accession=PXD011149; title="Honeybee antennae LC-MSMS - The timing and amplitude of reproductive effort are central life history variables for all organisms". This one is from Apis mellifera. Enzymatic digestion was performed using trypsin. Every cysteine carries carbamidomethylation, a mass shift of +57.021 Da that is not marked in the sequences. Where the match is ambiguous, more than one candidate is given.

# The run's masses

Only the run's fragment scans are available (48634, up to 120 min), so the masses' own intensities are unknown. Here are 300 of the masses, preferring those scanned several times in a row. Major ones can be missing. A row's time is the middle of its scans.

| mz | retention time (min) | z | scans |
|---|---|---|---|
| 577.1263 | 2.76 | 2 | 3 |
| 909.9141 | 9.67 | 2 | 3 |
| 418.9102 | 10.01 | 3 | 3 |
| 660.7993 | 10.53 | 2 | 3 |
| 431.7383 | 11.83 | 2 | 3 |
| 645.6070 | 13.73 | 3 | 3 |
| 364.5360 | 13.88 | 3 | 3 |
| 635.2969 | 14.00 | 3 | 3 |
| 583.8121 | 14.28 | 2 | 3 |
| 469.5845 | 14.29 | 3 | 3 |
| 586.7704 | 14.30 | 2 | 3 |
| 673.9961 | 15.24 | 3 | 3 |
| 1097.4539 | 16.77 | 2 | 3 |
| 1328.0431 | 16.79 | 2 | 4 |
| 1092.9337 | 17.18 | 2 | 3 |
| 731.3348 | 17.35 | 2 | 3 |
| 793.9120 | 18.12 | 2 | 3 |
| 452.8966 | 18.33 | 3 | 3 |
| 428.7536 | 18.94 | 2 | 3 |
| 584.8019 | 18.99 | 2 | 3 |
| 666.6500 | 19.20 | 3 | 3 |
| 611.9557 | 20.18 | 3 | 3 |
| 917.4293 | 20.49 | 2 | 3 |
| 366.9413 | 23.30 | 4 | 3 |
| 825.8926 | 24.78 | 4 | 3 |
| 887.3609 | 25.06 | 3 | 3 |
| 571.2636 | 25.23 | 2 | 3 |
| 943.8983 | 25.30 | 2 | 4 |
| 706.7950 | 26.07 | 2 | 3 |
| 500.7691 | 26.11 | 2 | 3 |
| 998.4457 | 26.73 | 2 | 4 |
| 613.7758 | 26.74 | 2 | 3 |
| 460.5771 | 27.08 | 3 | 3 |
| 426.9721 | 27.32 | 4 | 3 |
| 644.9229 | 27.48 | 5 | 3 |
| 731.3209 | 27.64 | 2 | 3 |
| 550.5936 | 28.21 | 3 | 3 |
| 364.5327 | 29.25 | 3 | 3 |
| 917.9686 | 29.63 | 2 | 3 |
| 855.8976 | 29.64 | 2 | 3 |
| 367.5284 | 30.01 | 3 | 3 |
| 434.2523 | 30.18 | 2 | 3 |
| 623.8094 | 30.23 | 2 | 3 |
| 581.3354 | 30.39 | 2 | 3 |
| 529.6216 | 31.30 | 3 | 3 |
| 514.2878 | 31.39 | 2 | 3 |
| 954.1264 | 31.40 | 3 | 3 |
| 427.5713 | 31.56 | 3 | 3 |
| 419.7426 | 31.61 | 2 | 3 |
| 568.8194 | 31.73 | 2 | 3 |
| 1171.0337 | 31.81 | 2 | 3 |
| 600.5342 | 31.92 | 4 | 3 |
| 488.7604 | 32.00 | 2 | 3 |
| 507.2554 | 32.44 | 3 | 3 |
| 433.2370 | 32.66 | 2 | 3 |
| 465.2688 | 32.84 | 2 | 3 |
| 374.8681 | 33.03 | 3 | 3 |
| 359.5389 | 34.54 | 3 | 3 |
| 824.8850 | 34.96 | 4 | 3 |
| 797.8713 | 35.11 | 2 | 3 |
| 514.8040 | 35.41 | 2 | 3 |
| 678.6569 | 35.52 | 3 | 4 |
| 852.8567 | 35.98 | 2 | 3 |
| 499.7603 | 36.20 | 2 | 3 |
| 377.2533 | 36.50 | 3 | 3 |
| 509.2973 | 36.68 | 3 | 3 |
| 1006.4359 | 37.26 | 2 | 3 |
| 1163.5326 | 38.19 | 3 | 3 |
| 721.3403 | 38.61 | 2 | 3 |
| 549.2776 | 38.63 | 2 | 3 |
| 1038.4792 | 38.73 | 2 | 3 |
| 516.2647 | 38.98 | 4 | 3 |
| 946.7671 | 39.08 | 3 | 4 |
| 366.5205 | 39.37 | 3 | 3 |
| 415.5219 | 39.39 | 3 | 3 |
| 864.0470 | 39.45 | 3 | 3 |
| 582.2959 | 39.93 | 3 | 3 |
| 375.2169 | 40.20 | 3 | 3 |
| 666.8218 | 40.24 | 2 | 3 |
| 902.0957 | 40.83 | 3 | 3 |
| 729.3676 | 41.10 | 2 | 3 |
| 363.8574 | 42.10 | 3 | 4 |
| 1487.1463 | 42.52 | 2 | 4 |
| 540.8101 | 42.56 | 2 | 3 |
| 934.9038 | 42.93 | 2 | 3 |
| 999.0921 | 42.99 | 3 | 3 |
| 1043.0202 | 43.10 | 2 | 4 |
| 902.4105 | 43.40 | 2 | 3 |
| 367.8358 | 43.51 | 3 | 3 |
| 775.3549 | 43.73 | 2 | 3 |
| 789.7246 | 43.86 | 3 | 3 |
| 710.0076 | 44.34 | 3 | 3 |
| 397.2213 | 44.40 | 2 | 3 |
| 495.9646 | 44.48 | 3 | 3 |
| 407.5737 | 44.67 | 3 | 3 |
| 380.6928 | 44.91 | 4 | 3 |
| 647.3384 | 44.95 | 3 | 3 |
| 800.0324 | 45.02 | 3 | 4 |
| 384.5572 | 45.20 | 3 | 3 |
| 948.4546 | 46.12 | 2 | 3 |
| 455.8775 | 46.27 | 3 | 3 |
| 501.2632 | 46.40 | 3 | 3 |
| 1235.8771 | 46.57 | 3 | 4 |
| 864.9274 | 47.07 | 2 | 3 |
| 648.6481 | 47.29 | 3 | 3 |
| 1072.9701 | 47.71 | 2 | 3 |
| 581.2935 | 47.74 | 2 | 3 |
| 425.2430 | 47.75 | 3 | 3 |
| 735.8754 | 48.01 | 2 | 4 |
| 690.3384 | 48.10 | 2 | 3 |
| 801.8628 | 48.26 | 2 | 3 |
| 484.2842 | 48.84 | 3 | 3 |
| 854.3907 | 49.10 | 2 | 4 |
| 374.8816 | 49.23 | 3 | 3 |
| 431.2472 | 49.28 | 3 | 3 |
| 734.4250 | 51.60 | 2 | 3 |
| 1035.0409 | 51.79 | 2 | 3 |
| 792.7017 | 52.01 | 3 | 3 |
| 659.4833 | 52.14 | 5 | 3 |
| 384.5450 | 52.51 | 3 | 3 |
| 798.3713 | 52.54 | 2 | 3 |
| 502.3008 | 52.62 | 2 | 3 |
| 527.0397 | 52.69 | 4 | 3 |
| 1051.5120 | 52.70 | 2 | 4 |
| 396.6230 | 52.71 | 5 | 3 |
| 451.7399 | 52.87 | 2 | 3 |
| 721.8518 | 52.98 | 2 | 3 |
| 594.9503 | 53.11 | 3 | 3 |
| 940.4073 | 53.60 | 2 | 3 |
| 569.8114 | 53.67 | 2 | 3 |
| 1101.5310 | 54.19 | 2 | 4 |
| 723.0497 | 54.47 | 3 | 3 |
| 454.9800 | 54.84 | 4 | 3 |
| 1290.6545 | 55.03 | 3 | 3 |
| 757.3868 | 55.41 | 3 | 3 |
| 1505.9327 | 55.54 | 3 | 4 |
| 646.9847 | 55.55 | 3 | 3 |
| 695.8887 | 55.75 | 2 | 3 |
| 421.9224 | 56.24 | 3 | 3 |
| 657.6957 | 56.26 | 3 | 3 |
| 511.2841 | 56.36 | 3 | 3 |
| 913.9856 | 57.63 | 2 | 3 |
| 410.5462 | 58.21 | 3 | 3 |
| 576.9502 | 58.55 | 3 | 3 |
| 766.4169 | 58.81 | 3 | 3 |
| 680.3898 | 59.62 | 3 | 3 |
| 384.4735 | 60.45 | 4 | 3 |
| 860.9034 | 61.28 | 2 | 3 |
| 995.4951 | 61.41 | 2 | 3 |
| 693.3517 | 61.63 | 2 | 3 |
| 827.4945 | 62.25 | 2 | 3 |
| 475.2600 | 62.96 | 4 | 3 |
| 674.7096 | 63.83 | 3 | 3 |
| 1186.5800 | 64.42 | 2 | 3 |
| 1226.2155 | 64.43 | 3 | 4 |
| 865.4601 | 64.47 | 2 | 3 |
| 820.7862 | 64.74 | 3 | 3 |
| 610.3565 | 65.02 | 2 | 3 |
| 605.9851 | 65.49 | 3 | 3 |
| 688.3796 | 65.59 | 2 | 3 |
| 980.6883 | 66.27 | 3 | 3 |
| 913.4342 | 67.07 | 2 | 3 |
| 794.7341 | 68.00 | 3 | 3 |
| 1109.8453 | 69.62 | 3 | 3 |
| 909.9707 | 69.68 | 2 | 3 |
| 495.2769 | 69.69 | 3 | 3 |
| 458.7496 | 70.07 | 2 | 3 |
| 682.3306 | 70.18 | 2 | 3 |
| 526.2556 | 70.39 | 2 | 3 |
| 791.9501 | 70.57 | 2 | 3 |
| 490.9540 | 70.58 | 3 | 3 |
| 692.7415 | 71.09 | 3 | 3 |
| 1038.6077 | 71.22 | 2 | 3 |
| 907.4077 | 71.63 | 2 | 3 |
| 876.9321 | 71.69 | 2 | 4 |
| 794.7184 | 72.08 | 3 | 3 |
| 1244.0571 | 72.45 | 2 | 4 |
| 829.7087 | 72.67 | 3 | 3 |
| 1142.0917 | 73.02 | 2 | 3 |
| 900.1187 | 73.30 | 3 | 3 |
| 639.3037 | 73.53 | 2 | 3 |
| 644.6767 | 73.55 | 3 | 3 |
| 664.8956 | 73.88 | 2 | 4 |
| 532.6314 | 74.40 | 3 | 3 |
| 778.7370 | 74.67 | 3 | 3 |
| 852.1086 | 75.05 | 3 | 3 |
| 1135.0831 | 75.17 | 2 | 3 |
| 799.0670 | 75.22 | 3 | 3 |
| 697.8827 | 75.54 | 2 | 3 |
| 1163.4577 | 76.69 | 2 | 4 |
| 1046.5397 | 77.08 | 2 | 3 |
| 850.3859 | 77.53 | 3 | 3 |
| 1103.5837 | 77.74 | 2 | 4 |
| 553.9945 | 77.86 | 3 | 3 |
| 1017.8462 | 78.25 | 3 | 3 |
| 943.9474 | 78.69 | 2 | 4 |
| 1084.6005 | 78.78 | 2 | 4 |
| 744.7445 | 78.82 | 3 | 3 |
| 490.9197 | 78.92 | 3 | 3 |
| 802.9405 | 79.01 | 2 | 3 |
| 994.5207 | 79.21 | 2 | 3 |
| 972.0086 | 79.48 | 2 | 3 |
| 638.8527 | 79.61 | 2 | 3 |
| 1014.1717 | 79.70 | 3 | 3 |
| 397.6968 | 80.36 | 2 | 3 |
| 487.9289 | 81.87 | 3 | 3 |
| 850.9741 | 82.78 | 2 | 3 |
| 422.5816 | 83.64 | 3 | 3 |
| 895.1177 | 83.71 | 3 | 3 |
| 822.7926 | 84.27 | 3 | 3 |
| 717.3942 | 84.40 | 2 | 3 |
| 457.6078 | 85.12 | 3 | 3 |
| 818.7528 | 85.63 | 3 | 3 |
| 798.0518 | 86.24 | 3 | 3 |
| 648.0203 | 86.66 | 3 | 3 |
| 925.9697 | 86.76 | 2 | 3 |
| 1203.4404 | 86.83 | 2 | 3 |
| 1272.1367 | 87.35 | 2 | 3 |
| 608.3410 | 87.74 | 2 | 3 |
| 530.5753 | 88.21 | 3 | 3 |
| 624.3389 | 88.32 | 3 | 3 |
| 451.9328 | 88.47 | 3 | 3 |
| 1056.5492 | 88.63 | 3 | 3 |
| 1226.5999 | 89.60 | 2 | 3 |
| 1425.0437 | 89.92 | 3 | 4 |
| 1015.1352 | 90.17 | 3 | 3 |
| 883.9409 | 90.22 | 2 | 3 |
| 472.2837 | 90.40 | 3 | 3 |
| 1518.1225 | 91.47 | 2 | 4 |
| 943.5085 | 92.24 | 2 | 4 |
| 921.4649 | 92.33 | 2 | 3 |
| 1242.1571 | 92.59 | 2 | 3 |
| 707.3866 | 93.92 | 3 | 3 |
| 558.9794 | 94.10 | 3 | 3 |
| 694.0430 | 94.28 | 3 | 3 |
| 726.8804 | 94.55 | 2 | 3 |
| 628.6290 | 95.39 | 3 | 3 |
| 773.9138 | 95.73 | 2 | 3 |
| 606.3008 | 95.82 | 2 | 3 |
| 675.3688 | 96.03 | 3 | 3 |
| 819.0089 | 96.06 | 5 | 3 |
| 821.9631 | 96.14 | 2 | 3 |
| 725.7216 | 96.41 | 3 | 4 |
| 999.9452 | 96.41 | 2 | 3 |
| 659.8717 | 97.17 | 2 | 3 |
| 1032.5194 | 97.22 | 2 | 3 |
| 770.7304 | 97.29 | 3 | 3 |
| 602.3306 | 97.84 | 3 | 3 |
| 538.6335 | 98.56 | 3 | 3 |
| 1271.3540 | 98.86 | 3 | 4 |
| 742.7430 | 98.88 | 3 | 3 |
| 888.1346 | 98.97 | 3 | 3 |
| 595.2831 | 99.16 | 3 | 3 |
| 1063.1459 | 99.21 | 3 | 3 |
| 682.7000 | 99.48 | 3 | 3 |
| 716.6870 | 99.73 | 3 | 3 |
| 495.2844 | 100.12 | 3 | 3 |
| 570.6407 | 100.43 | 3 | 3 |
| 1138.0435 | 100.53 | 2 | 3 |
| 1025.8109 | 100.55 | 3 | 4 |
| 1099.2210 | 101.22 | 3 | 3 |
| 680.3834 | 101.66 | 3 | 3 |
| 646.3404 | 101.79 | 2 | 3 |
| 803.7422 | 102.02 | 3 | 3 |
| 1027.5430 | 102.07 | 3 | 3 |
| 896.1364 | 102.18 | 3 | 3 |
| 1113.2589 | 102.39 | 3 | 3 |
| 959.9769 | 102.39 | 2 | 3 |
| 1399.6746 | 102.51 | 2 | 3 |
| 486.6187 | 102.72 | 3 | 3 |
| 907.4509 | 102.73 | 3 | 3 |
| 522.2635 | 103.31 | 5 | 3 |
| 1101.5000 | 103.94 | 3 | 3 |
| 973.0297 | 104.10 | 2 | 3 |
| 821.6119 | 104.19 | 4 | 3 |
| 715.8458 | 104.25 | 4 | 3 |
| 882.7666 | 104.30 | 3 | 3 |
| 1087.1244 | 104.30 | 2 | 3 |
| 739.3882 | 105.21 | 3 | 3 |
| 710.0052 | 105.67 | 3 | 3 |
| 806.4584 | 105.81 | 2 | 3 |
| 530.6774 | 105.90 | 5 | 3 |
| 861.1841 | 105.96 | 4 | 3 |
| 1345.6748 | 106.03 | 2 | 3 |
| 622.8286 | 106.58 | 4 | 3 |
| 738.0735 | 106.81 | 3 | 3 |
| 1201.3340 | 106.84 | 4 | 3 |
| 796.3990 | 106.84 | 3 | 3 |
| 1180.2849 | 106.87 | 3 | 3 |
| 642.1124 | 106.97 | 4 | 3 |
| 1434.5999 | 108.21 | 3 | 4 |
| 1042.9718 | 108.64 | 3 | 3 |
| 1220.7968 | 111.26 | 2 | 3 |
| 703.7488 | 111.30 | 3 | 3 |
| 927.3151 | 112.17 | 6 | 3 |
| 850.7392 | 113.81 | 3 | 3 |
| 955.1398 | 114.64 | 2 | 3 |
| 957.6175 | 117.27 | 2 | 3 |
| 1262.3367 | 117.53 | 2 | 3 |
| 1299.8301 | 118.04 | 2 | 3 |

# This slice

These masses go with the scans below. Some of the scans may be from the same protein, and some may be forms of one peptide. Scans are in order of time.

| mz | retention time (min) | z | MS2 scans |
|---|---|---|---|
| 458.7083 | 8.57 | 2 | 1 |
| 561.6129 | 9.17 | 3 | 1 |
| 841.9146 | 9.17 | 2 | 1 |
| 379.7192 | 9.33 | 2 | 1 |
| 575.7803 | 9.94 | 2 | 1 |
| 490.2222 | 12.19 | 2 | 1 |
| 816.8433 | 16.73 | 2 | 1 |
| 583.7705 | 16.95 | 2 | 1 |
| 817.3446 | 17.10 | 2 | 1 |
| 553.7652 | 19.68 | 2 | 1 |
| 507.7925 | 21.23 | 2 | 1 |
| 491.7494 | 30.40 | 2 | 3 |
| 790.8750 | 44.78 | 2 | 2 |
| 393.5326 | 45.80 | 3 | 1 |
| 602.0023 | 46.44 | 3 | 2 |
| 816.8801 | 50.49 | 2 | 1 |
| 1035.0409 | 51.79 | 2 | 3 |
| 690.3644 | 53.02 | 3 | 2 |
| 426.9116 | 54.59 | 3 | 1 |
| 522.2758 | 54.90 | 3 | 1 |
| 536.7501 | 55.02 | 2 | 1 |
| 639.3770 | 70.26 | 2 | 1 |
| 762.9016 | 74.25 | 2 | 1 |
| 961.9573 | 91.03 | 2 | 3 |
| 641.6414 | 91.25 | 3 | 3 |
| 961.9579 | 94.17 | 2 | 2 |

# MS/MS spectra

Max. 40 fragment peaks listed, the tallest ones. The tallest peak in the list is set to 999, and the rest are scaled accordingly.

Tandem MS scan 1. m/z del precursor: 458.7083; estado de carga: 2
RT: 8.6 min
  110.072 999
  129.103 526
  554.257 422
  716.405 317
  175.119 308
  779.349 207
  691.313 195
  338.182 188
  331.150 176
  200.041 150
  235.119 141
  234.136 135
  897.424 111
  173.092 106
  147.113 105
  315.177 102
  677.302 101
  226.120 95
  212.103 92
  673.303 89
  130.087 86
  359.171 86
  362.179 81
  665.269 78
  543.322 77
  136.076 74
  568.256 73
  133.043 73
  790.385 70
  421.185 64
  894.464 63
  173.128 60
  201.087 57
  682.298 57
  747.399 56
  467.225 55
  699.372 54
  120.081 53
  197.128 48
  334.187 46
Matched peaks: Imm-H = 110.07, y1-H2O+ = 129.10, y6+ = 779.35, b3-H2O+ = 331.15, b2+ = 235.12, y1+ = 147.11, y1-NH3+ = 130.09, int(PNF) = 359.17, y5-NH3+ = 665.27, y4+ = 568.26, Imm-C(cam) = 133.04, y3+ = 421.19, y5+ = 682.30, Imm-F = 120.08
Peptide candidates:
1. HPNFCNK, secure

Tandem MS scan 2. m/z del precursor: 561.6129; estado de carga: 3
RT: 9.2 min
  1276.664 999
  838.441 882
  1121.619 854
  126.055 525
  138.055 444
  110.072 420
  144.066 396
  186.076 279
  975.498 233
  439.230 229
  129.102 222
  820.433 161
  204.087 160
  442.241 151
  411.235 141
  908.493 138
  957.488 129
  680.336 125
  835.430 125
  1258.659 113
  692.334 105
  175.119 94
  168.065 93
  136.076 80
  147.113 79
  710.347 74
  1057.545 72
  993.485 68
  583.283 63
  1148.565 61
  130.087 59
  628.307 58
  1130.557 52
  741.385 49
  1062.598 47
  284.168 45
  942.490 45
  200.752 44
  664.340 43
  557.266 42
Matched peaks: Y0+ = 1276.66, y8+ = 838.44, ox HexNAc fragment = 138.06, Imm-H = 110.07, ox HexNAc fragment = 144.07, ox HexNAc-H2O = 186.08, y9+ = 975.50, b4+ = 439.23, y1-H2O+ = 129.10, y8-H2O+ = 820.43, ox HexNAc = 204.09, y4+ = 442.24, a4+ = 411.24, y9-H2O+ = 957.49, b8+ = 835.43, ox HexNAc-2H2O = 168.07, y1+ = 147.11, y1-NH3+ = 130.09, y6+ = 628.31, b11+ = 1130.56, y7+ = 741.39, y2+ = 284.17, y5+ = 557.27
Peptide candidates:
1. STIHPLADTGHK plus O-linked sugar of composition HexNAc2 (+406.159 Da), site not determined, probable

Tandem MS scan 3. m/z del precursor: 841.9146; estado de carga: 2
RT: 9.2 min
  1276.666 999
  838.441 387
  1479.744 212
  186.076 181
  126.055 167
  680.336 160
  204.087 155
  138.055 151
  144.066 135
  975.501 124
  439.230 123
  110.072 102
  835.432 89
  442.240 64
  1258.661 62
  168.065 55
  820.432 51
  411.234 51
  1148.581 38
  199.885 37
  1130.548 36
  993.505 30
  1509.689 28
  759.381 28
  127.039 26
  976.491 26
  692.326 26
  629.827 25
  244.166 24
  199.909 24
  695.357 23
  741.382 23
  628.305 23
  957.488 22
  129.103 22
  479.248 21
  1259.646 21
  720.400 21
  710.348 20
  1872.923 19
Matched peaks: Y0+ = 1276.67, y8+ = 838.44, Y1+ = 1479.74, ox HexNAc-H2O = 186.08, ox HexNAc = 204.09, ox HexNAc fragment = 138.06, ox HexNAc fragment = 144.07, y9+ = 975.50, b4+ = 439.23, Imm-H = 110.07, b8+ = 835.43, y4+ = 442.24, ox HexNAc-2H2O = 168.07, y8-H2O+ = 820.43, a4+ = 411.23, b11+ = 1130.55, b10+ = 993.51, y7+ = 741.38, y6+ = 628.31, y9-H2O+ = 957.49, y1-H2O+ = 129.10, y9-H2O++ = 479.25, b7+ = 720.40
Peptide candidates:
1. STIHPLADTGHK, carrying O-linked sugar of composition HexNAc2 (+406.159 Da) at an undetermined site, probable

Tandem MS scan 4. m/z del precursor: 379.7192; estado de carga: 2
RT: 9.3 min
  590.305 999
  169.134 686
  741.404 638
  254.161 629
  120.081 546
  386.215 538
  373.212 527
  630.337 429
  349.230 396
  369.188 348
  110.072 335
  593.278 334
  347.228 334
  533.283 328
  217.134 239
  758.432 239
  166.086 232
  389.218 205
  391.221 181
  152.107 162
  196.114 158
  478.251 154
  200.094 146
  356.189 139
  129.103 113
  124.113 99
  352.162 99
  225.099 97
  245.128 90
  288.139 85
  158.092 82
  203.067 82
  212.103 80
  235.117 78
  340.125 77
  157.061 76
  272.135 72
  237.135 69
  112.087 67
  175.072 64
Matched peaks: y6+ = 630.34, precursor+ = 758.43, y1-NH3+ = 158.09, y2-NH3+ = 272.14, Imm-R-NH3 = 112.09
Peptide candidates:
1. KGGNINR, uncertain

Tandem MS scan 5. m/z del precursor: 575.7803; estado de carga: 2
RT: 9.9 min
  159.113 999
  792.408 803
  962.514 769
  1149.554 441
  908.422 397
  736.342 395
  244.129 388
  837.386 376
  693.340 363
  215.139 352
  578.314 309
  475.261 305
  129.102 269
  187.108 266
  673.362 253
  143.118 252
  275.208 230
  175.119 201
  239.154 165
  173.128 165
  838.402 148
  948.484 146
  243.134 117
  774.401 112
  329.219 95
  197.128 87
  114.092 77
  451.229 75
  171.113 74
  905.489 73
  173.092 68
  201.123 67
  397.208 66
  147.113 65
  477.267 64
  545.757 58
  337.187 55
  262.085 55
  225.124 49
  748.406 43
Matched peaks: y9+ = 908.42, y7+ = 736.34, y8+ = 837.39, a2+ = 215.14, y5+ = 475.26, y1+ = 175.12, b2+ = 243.13, b4-H2O+ = 397.21, b2-H2O+ = 225.12
Peptide candidates:
1. ELATCTGATAR, secure
Probable second peptide in the scan: SVGIVDTSDKK (2+, m/z 574.81): y1+ = 147.11, b2+ = 187.11, b3+ = 244.13, y2+ = 275.21, y4+ = 477.27, y5+ = 578.31, y6+ = 693.34, y7+ = 792.41, y8+ = 905.49, y9+ = 962.51

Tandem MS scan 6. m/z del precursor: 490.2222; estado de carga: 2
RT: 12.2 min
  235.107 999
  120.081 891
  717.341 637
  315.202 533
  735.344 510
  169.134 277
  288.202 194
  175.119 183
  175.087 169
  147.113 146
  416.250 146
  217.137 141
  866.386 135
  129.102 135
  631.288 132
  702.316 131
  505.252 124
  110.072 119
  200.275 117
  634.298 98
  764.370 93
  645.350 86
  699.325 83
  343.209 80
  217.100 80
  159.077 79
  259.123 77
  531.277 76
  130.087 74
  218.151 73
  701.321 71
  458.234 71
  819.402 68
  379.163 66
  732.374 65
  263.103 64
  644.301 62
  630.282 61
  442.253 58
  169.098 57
Matched peaks: a2+ = 235.11, Imm-F = 120.08, y7+ = 717.34, y3+ = 315.20, y1+ = 147.11, y4+ = 416.25, y1-H2O+ = 129.10, y7-H2O+ = 699.33, y5+ = 531.28, y1-NH3+ = 130.09, y2+ = 218.15, b2+ = 263.10, int(PA) = 169.10
Peptide candidates:
1. DFGEDTPAK, secure

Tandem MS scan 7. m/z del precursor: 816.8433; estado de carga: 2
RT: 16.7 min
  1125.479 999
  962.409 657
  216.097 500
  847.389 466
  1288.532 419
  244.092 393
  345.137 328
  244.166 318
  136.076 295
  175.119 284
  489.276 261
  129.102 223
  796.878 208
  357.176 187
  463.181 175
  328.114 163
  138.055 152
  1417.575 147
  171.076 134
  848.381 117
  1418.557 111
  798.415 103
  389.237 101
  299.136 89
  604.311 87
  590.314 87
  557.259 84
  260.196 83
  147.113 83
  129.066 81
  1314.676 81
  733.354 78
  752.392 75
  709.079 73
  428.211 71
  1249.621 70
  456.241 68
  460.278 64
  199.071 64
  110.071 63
Matched peaks: y9+ = 1125.48, y8+ = 962.41, b2+ = 216.10, y7+ = 847.39, y10+ = 1288.53, int(NE) = 244.09, b3+ = 345.14, Imm-Y = 136.08, y1+ = 175.12, y4+ = 489.28, b3-NH3+ = 328.11, y11+ = 1417.58, y5+ = 604.31, y6+ = 733.35, b2-NH3+ = 199.07
Peptide candidates:
1. TNEYYDNEDNTVR, secure

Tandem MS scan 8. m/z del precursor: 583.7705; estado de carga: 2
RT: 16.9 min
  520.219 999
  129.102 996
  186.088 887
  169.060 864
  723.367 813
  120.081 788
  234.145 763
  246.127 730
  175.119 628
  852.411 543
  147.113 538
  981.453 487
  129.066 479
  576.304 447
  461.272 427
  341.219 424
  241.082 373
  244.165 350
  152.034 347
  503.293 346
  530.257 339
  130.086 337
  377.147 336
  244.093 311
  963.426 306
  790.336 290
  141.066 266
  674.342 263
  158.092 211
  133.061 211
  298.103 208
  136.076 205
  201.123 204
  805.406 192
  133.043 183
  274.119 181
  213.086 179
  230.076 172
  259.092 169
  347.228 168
Matched peaks: y1-H2O+ = 129.10, b2+ = 186.09, b2-NH3+ = 169.06, y6+ = 723.37, Imm-F = 120.08, y2+ = 234.15, y7+ = 852.41, y1+ = 147.11, y8+ = 981.45, y5+ = 576.30, y4+ = 461.27, int(EE-H2O) = 241.08, y1-NH3+ = 130.09, int(FDN) = 377.15, a2+ = 158.09, b3-NH3+ = 298.10, int(IS) = 201.12, int(DN) = 230.08, int(EE) = 259.09, y3+ = 347.23
Peptide candidates:
1. GQEEFDNISK, secure

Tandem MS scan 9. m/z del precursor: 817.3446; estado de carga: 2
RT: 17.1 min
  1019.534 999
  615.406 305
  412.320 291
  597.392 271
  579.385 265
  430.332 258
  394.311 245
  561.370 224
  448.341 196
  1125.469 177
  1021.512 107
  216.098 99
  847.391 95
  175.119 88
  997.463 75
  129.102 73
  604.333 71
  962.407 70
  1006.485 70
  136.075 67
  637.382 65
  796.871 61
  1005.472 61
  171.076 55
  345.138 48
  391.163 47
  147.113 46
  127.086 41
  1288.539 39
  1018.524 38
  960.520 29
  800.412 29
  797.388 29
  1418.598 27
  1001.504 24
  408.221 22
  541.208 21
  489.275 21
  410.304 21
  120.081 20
Matched peaks: y9+ = 1125.47, b2+ = 216.10, y7+ = 847.39, y1+ = 175.12, y8+ = 962.41, Imm-Y = 136.08, b3+ = 345.14, y10+ = 1288.54, y4+ = 489.28
Peptide candidates:
1. TNEYYDNEDNTVR at M+1, probable

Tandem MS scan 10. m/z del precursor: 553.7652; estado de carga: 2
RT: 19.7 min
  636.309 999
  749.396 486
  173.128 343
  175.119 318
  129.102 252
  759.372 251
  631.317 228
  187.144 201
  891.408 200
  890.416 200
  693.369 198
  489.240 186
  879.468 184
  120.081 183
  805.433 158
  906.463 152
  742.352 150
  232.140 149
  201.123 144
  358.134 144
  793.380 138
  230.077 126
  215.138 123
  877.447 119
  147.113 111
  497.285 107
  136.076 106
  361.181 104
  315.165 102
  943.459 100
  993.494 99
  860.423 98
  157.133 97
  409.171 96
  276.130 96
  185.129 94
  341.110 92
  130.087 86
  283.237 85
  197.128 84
Matched peaks: y5+ = 636.31, y6+ = 749.40, y1+ = 175.12, y4+ = 489.24, Imm-F = 120.08, y2+ = 232.14, b3+ = 358.13, b2+ = 230.08, y7+ = 877.45, y3+ = 361.18, y7-NH3+ = 860.42, b3-NH3+ = 341.11
Peptide candidates:
1. DNQIFQEGR, secure

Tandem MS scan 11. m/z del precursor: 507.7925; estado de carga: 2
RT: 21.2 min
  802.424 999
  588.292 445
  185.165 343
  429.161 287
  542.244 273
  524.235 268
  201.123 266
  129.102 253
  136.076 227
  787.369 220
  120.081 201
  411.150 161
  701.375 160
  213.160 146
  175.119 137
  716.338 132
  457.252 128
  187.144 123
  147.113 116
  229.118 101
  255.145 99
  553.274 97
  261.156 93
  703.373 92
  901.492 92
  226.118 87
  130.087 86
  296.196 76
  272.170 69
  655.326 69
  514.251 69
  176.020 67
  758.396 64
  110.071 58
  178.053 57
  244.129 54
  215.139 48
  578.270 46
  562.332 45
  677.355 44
Matched peaks: y7+ = 802.42, y5+ = 588.29, a2+ = 185.17, int(VT) = 201.12, y6+ = 701.38, b2+ = 213.16, y1+ = 175.12, y4+ = 457.25, int(TI-CO) = 187.14, y2-NH3+ = 255.15, y8+ = 901.49, b3-H2O+ = 296.20, y2+ = 272.17, int(TI) = 215.14
Peptide candidates:
1. IVTIMANPR, secure

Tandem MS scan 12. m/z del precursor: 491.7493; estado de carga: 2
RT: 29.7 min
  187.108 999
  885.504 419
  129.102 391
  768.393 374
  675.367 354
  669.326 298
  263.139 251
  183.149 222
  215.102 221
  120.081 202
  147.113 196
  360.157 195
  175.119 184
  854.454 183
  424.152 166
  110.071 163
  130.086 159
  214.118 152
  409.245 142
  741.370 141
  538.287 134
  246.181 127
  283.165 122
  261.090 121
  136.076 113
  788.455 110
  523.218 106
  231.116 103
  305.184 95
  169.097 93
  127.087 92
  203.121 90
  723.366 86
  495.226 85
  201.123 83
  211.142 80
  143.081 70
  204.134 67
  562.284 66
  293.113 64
Matched peaks: a2+ = 187.11, y1-H2O+ = 129.10, y6+ = 768.39, y5+ = 669.33, b2+ = 215.10, y1+ = 147.11, int(VME) = 360.16, int(MEY) = 424.15, y1-NH3+ = 130.09, y3+ = 409.25, y4+ = 538.29, y2+ = 246.18, Imm-Y = 136.08, int(VMEY) = 523.22
Peptide candidates:
1. DVVMEYVK, secure

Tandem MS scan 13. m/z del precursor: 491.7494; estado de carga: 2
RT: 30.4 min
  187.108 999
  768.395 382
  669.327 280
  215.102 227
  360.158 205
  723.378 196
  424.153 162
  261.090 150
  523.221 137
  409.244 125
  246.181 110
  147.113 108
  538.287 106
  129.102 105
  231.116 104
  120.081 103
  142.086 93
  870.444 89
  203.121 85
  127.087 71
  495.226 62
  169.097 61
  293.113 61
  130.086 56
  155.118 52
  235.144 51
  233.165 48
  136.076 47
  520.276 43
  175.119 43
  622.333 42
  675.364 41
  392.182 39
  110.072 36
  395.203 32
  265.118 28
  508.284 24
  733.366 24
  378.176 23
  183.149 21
The same precursor as scan 12. Shared peaks include that scan's b2+, y1+, y2+, y3+, y4+, y5+ and y6+.
Matched peaks: a2+ = 187.11, y6+ = 768.40, y5+ = 669.33, b2+ = 215.10, int(VME) = 360.16, int(MEY) = 424.15, int(ME) = 261.09, int(VMEY) = 523.22, y3+ = 409.24, y2+ = 246.18, y1+ = 147.11, y4+ = 538.29, y1-H2O+ = 129.10, int(VM) = 231.12, int(VM-CO) = 203.12, int(EY) = 293.11, y1-NH3+ = 130.09, Imm-Y = 136.08, y4-H2O+ = 520.28, int(EYV) = 392.18, int(EY-CO) = 265.12
Peptide candidates:
1. DVVMEYVK, secure
Probable second peptide in the scan: IFTNLYGR (2+, m/z 492.27): y1+ = 175.12, y3+ = 395.20, y4+ = 508.28, y5+ = 622.33, y6+ = 723.38, y7+ = 870.44

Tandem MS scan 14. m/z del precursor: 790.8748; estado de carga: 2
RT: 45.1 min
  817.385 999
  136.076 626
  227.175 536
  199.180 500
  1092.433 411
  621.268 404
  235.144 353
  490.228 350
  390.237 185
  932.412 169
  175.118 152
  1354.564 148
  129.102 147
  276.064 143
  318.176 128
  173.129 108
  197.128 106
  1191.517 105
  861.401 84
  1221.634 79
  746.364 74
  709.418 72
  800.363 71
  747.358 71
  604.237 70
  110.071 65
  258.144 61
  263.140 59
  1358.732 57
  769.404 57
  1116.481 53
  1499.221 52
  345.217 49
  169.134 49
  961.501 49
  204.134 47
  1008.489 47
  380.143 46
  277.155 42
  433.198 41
Matched peaks: y8+ = 817.39, Imm-Y = 136.08, b2+ = 227.18, a2+ = 199.18, y10+ = 1092.43, y6+ = 621.27, int(YV-CO) = 235.14, y5+ = 490.23, b3+ = 390.24, y9+ = 932.41, y12+ = 1354.56, y1-H2O+ = 129.10, int(CD) = 276.06, y3+ = 318.18, int(PV) = 197.13, y11+ = 1191.52, b7+ = 861.40, b6-H2O+ = 746.36, y8-NH3+ = 800.36, y6-NH3+ = 604.24, int(YV) = 263.14, int(PV-CO) = 169.13, y2+ = 204.13, int(IY) = 277.16, y4+ = 433.20
Peptide candidates:
1. LIYVCDPVMGDNGK, secure

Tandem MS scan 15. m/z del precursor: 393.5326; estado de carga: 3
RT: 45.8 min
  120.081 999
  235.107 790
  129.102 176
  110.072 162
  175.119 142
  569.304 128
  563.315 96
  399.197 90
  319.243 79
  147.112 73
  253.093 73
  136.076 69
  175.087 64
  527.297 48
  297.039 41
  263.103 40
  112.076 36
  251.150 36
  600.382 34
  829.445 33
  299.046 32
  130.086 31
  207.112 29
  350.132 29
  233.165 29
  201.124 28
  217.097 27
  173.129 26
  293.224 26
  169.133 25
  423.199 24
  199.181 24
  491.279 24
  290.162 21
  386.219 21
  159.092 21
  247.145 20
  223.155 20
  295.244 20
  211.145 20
Matched peaks: Imm-F = 120.08, b2+ = 235.11, y1-H2O+ = 129.10, Imm-H = 110.07, y5+ = 569.30, y3+ = 399.20, y1+ = 147.11, int(HD) = 253.09, int(DF) = 263.10, int(LH) = 251.15, y7+ = 829.45, y1-NH3+ = 130.09, a2+ = 207.11, b3+ = 350.13, b2-H2O+ = 217.10, int(GLHD) = 423.20, int(LH-CO) = 223.16
Peptide candidates:
1. FSDFLGLHDK, probable

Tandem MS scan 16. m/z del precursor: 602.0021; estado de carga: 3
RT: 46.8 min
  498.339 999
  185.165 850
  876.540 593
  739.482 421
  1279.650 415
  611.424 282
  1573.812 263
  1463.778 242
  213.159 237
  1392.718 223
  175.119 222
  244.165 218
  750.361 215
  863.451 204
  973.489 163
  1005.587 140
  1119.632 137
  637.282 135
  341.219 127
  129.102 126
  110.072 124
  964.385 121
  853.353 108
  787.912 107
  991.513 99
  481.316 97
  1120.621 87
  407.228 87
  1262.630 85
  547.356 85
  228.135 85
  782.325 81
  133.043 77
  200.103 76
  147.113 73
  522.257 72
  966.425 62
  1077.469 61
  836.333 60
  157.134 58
Matched peaks: y4+ = 498.34, a2+ = 185.17, y7+ = 876.54, y6+ = 739.48, y10+ = 1279.65, y5+ = 611.42, y13-H2O+ = 1573.81, y12+ = 1463.78, b2+ = 213.16, y1+ = 175.12, y8+ = 1005.59, y9+ = 1119.63, b3+ = 341.22, Imm-H = 110.07, y13-NH3++ = 787.91, y4-NH3+ = 481.32, y10-NH3+ = 1262.63, int(VQ) = 228.14, Imm-C(cam) = 133.04, int(QA) = 200.10
Peptide candidates:
1. LVQALCNEHQIPLIR, secure

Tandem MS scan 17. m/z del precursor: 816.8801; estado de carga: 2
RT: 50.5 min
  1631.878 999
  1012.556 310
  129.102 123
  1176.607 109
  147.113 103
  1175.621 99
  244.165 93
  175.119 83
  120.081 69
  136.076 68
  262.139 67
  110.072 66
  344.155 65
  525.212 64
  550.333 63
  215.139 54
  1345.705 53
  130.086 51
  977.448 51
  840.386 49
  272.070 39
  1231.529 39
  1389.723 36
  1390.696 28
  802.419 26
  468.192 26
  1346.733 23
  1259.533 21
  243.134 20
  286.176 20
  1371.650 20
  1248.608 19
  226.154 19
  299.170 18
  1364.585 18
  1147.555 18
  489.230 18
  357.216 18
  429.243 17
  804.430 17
Matched peaks: y1-H2O+ = 129.10, y1+ = 147.11, Imm-F = 120.08, y2+ = 262.14, Imm-H = 110.07, b5-H2O+ = 525.21, y1-NH3+ = 130.09, y8+ = 977.45, y7+ = 840.39, b2+ = 272.07, b4-H2O+ = 468.19, y11+ = 1248.61, y10+ = 1147.56, y8++ = 489.23, y3-H2O+ = 357.22
Peptide candidates:
1. CQ[Ammonia-loss]ITGLHGCTFIDK, favoured

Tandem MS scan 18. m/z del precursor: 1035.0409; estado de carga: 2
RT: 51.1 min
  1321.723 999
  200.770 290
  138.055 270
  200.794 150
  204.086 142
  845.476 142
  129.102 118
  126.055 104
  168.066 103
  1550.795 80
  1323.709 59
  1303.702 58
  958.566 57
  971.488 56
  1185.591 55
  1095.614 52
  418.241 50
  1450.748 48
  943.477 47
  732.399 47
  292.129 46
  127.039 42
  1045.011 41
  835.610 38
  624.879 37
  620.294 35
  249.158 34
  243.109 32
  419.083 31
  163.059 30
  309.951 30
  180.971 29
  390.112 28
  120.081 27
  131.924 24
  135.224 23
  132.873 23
Matched peaks: y12+ = 1321.72, y8+ = 845.48, y12-H2O+ = 1303.70, y9+ = 958.57, y10+ = 1095.61, y4+ = 418.24, y7+ = 732.40, int(YQ) = 292.13, b5+ = 620.29, a2+ = 249.16, int(QN) = 243.11
Peptide candidates:
1. IYQNTQPEHIITNVVSGR, probable

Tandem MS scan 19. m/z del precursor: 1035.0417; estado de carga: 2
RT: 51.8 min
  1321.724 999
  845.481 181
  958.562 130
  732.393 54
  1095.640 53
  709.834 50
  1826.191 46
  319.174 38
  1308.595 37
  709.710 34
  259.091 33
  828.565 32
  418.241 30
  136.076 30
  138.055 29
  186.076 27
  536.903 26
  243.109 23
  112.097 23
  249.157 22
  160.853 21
Same precursor as scan 18. Recurring here: scan 18's y4+, y7+, y8+, y9+ and y12+.
Matched peaks: y12+ = 1321.72, y8+ = 845.48, y9+ = 958.56, y7+ = 732.39, y10+ = 1095.64, y3+ = 319.17, y4+ = 418.24, Imm-Y = 136.08, int(QN) = 243.11, a2+ = 249.16
Peptide candidates:
1. IYQNTQPEHIITNVVSGR, probable

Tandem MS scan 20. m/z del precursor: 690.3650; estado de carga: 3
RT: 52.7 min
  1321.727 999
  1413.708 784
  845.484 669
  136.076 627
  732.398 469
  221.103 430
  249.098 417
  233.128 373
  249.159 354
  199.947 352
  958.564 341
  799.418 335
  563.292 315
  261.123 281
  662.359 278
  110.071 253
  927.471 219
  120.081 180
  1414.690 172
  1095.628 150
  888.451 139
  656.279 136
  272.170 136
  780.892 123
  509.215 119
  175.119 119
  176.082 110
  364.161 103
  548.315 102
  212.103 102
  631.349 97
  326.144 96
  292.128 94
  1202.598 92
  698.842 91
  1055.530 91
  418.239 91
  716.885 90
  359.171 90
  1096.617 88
The same neutral mass as scan 19, at another charge. The peaks in common include scan 19's y4+, y7+, y8+, y9+, y10+ and y12+.
Matched peaks: y12+ = 1321.73, y8+ = 845.48, Imm-Y = 136.08, y7+ = 732.40, a2+ = 249.16, y9+ = 958.56, Imm-H = 110.07, y10+ = 1095.63, y16-NH3++ = 888.45, y1+ = 175.12, int(PEH) = 364.16, y10++ = 548.32, y6+ = 631.35, int(YQ) = 292.13, y4+ = 418.24, y13-NH3++ = 716.89
Peptide candidates:
1. IYQNTQPEHIITNVVSGR, probable

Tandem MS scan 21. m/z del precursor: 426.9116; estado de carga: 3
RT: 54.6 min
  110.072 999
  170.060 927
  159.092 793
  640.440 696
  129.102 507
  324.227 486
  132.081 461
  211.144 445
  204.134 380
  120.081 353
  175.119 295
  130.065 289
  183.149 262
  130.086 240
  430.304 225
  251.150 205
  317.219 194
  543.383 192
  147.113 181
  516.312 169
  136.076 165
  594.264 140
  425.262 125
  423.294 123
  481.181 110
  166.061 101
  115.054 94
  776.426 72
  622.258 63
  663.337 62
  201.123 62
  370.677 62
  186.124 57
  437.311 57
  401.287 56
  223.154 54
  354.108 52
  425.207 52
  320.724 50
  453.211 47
Matched peaks: Imm-H = 110.07, Imm-W = 159.09, y6+ = 640.44, y1-H2O+ = 129.10, int(PLL) = 324.23, y2+ = 204.13, y1-NH3+ = 130.09, y4+ = 430.30, y3+ = 317.22, y5+ = 543.38, y1+ = 147.11, y2-H2O+ = 186.12, int(PLLL) = 437.31, y6++ = 320.72, int(SDLH) = 453.21
Peptide candidates:
1. WSDLHPLLLGK, secure

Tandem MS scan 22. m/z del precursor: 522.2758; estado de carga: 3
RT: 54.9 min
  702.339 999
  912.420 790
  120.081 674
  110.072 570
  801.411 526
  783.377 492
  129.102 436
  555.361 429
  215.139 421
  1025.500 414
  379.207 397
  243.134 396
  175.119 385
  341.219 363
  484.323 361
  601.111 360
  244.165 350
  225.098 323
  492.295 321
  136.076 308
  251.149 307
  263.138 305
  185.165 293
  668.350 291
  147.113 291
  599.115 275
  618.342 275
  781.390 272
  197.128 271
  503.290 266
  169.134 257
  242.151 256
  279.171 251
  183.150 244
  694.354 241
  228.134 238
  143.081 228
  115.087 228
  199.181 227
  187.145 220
Matched peaks: y7+ = 912.42, Imm-H = 110.07, y6+ = 783.38, y8+ = 1025.50, int(LHQ) = 379.21, y1+ = 175.12, y5+ = 668.35, b3+ = 242.15, b2+ = 143.08, a2+ = 115.09
Peptide candidates:
1. AAVLNALEDDLHQR, secure

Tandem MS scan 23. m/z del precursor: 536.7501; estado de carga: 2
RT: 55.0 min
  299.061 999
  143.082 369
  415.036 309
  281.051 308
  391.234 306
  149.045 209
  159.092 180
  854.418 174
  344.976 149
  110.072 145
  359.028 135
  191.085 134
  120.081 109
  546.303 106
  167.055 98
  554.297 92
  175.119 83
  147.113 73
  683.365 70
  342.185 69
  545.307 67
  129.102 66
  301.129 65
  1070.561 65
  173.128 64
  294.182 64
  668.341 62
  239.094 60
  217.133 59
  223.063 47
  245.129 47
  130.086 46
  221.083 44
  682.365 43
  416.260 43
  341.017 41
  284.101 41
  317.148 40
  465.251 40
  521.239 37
Matched peaks: y3+ = 391.23, Imm-W = 159.09, y6+ = 854.42, a2+ = 191.09, Imm-F = 120.08, y4+ = 554.30, y1+ = 147.11, y1-H2O+ = 129.10, y2+ = 294.18, y5+ = 668.34, y1-NH3+ = 130.09
Peptide candidates:
1. SMWNYPFK, secure

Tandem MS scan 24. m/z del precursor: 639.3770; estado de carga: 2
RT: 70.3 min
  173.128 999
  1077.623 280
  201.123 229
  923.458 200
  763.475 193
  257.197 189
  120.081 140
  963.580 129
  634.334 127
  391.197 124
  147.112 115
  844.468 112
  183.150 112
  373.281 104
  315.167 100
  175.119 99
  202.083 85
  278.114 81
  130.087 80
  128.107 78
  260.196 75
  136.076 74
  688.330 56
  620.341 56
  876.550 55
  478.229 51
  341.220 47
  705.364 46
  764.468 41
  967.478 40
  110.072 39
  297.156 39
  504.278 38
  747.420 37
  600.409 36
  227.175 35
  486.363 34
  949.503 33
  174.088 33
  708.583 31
Matched peaks: a2+ = 173.13, y9+ = 1077.62, b2+ = 201.12, y6+ = 763.48, y8+ = 963.58, int(LYN) = 391.20, y1+ = 147.11, y3+ = 373.28, b3+ = 315.17, int(NS) = 202.08, int(YN) = 278.11, y1-NH3+ = 130.09, y2+ = 260.20, Imm-Y = 136.08, y7+ = 876.55, int(NSLY) = 478.23, int(NIL) = 341.22, b3-H2O+ = 297.16, int(LYNI) = 504.28, y5+ = 600.41, int(IL) = 227.18, y4+ = 486.36, int(NS-CO) = 174.09
Peptide candidates:
1. TVNSLYNILLK, secure

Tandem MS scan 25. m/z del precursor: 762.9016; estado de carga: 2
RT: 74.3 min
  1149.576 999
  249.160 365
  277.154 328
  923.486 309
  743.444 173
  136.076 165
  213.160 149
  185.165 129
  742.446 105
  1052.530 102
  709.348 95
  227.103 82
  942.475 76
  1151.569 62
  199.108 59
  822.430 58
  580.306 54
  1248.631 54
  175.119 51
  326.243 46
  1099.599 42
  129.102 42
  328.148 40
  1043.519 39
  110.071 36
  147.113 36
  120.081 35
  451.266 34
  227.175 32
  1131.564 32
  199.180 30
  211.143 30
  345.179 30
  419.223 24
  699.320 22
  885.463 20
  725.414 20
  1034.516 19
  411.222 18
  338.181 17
Matched peaks: y9+ = 1149.58, a2+ = 249.16, b2+ = 277.15, y7+ = 923.49, Imm-Y = 136.08, y8+ = 1052.53, y5+ = 709.35, int(PE) = 227.10, int(PE-CO) = 199.11, y6+ = 822.43, y4+ = 580.31, y10+ = 1248.63, y1+ = 175.12, int(PET) = 328.15, y3+ = 451.27, y9-H2O+ = 1131.56, int(PETLEE) = 699.32, y8-H2O+ = 1034.52, y2+ = 338.18
Peptide candidates:
1. LYVPETLEEIYR, secure

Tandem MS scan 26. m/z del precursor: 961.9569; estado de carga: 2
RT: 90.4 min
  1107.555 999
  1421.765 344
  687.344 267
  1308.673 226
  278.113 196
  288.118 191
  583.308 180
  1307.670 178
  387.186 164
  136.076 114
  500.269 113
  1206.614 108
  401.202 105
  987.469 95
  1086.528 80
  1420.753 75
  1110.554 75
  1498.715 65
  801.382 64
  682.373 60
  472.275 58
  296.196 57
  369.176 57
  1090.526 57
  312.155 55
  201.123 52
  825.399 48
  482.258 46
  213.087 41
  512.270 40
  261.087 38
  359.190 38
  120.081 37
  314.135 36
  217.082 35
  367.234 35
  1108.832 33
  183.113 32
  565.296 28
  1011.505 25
Matched peaks: y5+ = 687.34, b2+ = 278.11, y3-NH3+ = 387.19, Imm-Y = 136.08, y7+ = 987.47, y8+ = 1086.53, y12+ = 1498.72, y6+ = 801.38, int(PDTVV) = 512.27, b2-NH3+ = 261.09, Imm-F = 120.08, int(PDT) = 314.14
Peptide candidates:
1. YNFPDTVVWNPWQEK, probable
Probable second peptide in the scan: ISEAVITVPGFFNQIER (2+, m/z 960.51): b2+ = 201.12, b4+ = 401.20, b5+ = 500.27, y9+ = 1107.56, y10+ = 1206.61, y11+ = 1307.67, y12+ = 1420.75

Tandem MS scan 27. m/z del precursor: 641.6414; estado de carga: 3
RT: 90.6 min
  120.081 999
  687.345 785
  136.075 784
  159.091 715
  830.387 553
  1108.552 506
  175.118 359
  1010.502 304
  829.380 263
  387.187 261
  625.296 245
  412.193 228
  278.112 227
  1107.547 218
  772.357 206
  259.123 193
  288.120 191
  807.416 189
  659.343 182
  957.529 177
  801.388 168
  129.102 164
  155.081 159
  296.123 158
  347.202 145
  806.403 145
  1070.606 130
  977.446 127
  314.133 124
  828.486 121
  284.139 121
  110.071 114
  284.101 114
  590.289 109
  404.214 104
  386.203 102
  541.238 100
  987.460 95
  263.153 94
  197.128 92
Same neutral mass as scan 26, in a different charge state and at about the same time. The peaks in common include scan 26's b2+, y5+, y6+ and y7+.
Matched peaks: Imm-F = 120.08, y5+ = 687.35, Imm-Y = 136.08, Imm-W = 159.09, y3-NH3+ = 387.19, int(PWQ) = 412.19, b2+ = 278.11, y6+ = 801.39, y1-H2O+ = 129.10, int(PDT-H2O) = 296.12, int(PDT) = 314.13, int(PW) = 284.14, y4+ = 590.29, y3+ = 404.21, y3-H2O+ = 386.20, int(PWQE) = 541.24, y7+ = 987.46
Peptide candidates:
1. YNFPDTVVWNPWQEK, probable

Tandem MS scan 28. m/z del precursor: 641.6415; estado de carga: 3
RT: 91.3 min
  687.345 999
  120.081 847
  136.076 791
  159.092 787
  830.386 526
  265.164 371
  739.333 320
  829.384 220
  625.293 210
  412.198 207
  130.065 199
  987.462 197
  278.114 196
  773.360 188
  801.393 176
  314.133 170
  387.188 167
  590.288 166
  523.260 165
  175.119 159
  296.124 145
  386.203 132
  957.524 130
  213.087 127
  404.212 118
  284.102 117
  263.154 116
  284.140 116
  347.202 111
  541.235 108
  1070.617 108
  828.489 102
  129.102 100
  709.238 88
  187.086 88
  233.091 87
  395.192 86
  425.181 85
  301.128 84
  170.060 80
Same precursor as scan 27. Recurring here: that scan's b2+, y3+, y4+, y5+, y6+ and y7+.
Matched peaks: y5+ = 687.35, Imm-F = 120.08, Imm-Y = 136.08, Imm-W = 159.09, int(PWQ) = 412.20, y7+ = 987.46, b2+ = 278.11, y6+ = 801.39, int(PDT) = 314.13, y3-NH3+ = 387.19, y4+ = 590.29, int(PDT-H2O) = 296.12, y3-H2O+ = 386.20, int(PD) = 213.09, y3+ = 404.21, int(PW) = 284.14, y1-H2O+ = 129.10, b3+ = 425.18, int(WN) = 301.13
Peptide candidates:
1. YNFPDTVVWNPWQEK, secure

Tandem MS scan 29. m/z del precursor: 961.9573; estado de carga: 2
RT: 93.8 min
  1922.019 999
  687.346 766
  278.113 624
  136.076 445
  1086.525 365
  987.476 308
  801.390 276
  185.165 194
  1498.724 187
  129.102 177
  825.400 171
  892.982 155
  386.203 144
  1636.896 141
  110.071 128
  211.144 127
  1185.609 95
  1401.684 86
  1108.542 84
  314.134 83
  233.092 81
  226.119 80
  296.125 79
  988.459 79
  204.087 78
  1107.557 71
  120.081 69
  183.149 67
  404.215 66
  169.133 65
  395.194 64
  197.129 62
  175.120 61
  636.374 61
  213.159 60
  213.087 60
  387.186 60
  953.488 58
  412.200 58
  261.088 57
The same precursor as scan 26, but 3 min later. Shared peaks include that scan's b2+, y5+, y6+, y7+, y8+ and y12+.
Matched peaks: y5+ = 687.35, b2+ = 278.11, Imm-Y = 136.08, y8+ = 1086.53, y7+ = 987.48, y6+ = 801.39, y12+ = 1498.72, y1-H2O+ = 129.10, y3-H2O+ = 386.20, y9+ = 1185.61, y11+ = 1401.68, int(PDT) = 314.13, int(PDT-H2O) = 296.13, Imm-F = 120.08, y3+ = 404.22, int(PD) = 213.09, y3-NH3+ = 387.19, int(PWQ) = 412.20, b2-NH3+ = 261.09
Peptide candidates:
1. YNFPDTVVWNPWQEK, secure

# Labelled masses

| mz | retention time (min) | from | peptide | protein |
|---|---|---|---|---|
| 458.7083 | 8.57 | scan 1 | HPNFCNK | Mucin-19 (A0A7M7IM09) |
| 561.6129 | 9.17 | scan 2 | STIHPLADTGHK + O-linked sugar of composition HexNAc2 (+406.159 Da) (site open) | Mucin-19 (A0A7M7IM09) |
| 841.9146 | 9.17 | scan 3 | STIHPLADTGHK with O-linked sugar of composition HexNAc2 (+406.159 Da); the site is not settled | Mucin-19 (A0A7M7IM09) |
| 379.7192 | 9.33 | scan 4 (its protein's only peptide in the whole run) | KGGNINR (only a guess) | Uncharacterized protein LOC102654930 isoform X1 (A0A7M7GZ43), if the peptide is right (rests on one peptide) |
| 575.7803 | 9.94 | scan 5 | ELATCTGATAR | Sorting nexin-2 (A0A7M7MH00) |
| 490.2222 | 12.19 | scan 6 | DFGEDTPAK | 40S ribosomal protein S12 (A0A7M7GNL4) |
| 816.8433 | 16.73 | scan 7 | TNEYYDNEDNTVR | Mucin-19 (A0A7M7IM09) |
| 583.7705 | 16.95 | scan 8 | GQEEFDNISK | Sorting nexin-2 (A0A7M7MH00) |
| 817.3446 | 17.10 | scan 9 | TNEYYDNEDNTVR at M+1 | Mucin-19 (A0A7M7IM09) |
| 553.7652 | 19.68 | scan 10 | DNQIFQEGR | glucose-6-phosphate 1-epimerase (A0A7M7GFB9) |
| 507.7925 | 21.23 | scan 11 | IVTIMANPR | Small ribosomal subunit protein uS13 (A0A7M7TG45) |
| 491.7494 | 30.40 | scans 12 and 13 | DVVMEYVK | 40S ribosomal protein S12 (A0A7M7GNL4) |
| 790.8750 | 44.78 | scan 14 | LIYVCDPVMGDNGK | Pyridoxal kinase (A0A7M7GUX7) |
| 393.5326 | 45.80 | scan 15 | FSDFLGLHDK | Sorting nexin-2 (A0A7M7MH00) |
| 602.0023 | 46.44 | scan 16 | LVQALCNEHQIPLIR | 40S ribosomal protein S12 (A0A7M7GNL4) |
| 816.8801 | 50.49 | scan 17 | CQ[Ammonia-loss]ITGLHGCTFIDK (uncertain) | glucose-6-phosphate 1-epimerase (A0A7M7GFB9), if the peptide is right |
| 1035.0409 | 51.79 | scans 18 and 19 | IYQNTQPEHIITNVVSGR | glucose-6-phosphate 1-epimerase (A0A7M7GFB9) |
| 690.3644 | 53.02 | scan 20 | IYQNTQPEHIITNVVSGR | glucose-6-phosphate 1-epimerase (A0A7M7GFB9) |
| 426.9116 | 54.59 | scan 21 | WSDLHPLLLGK | Mucin-19 (A0A7M7IM09) |
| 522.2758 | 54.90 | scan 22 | AAVLNALEDDLHQR | Mucin-19 (A0A7M7IM09) |
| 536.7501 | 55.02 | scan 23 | SMWNYPFK | glucose-6-phosphate 1-epimerase (A0A7M7GFB9) |
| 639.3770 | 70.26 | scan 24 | TVNSLYNILLK | Pyridoxal kinase (A0A7M7GUX7) |
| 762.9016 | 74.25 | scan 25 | LYVPETLEEIYR | Pyridoxal kinase (A0A7M7GUX7) |
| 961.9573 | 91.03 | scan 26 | YNFPDTVVWNPWQEK | glucose-6-phosphate 1-epimerase (A0A7M7GFB9) |
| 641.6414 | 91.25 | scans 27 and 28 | YNFPDTVVWNPWQEK | glucose-6-phosphate 1-epimerase (A0A7M7GFB9) |
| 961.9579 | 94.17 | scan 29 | YNFPDTVVWNPWQEK | glucose-6-phosphate 1-epimerase (A0A7M7GFB9) |

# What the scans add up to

- Scans 1, 2, 3, 7, 9, 21 and 22: 5 peptides of Mucin-19 (LOC102653655, A0A7M7IM09). These scans cover residues 352-365, 1548-1560, 1786-1797, 2191-2201 and 2359-2365 of its 2414 residues.
- Scans 5, 8 and 15: 3 peptides of Sorting nexin-2 (LOC725492, A0A7M7MH00). These scans cover residues 170-179, 328-338 and 452-461 of its 511 residues.
- Scans 6, 12, 13 and 16: 3 peptides of 40S ribosomal protein S12 (LOC552266, A0A7M7GNL4). These scans cover residues 71-85 and 120-136 of its 141 residues.
- Scans 10, 18, 19, 20, 23, 26, 27, 28 and 29: 4 peptides of glucose-6-phosphate 1-epimerase (727456, A0A7M7GFB9). These scans cover residues 108-115, 176-184, 196-213 and 220-234 of its 278 residues. Scan 17 may belong here too.
- Scans 14, 24 and 25: 3 peptides of Pyridoxal kinase (LOC552663, A0A7M7GUX7). These scans cover residues 108-133 and 242-252 of its 296 residues.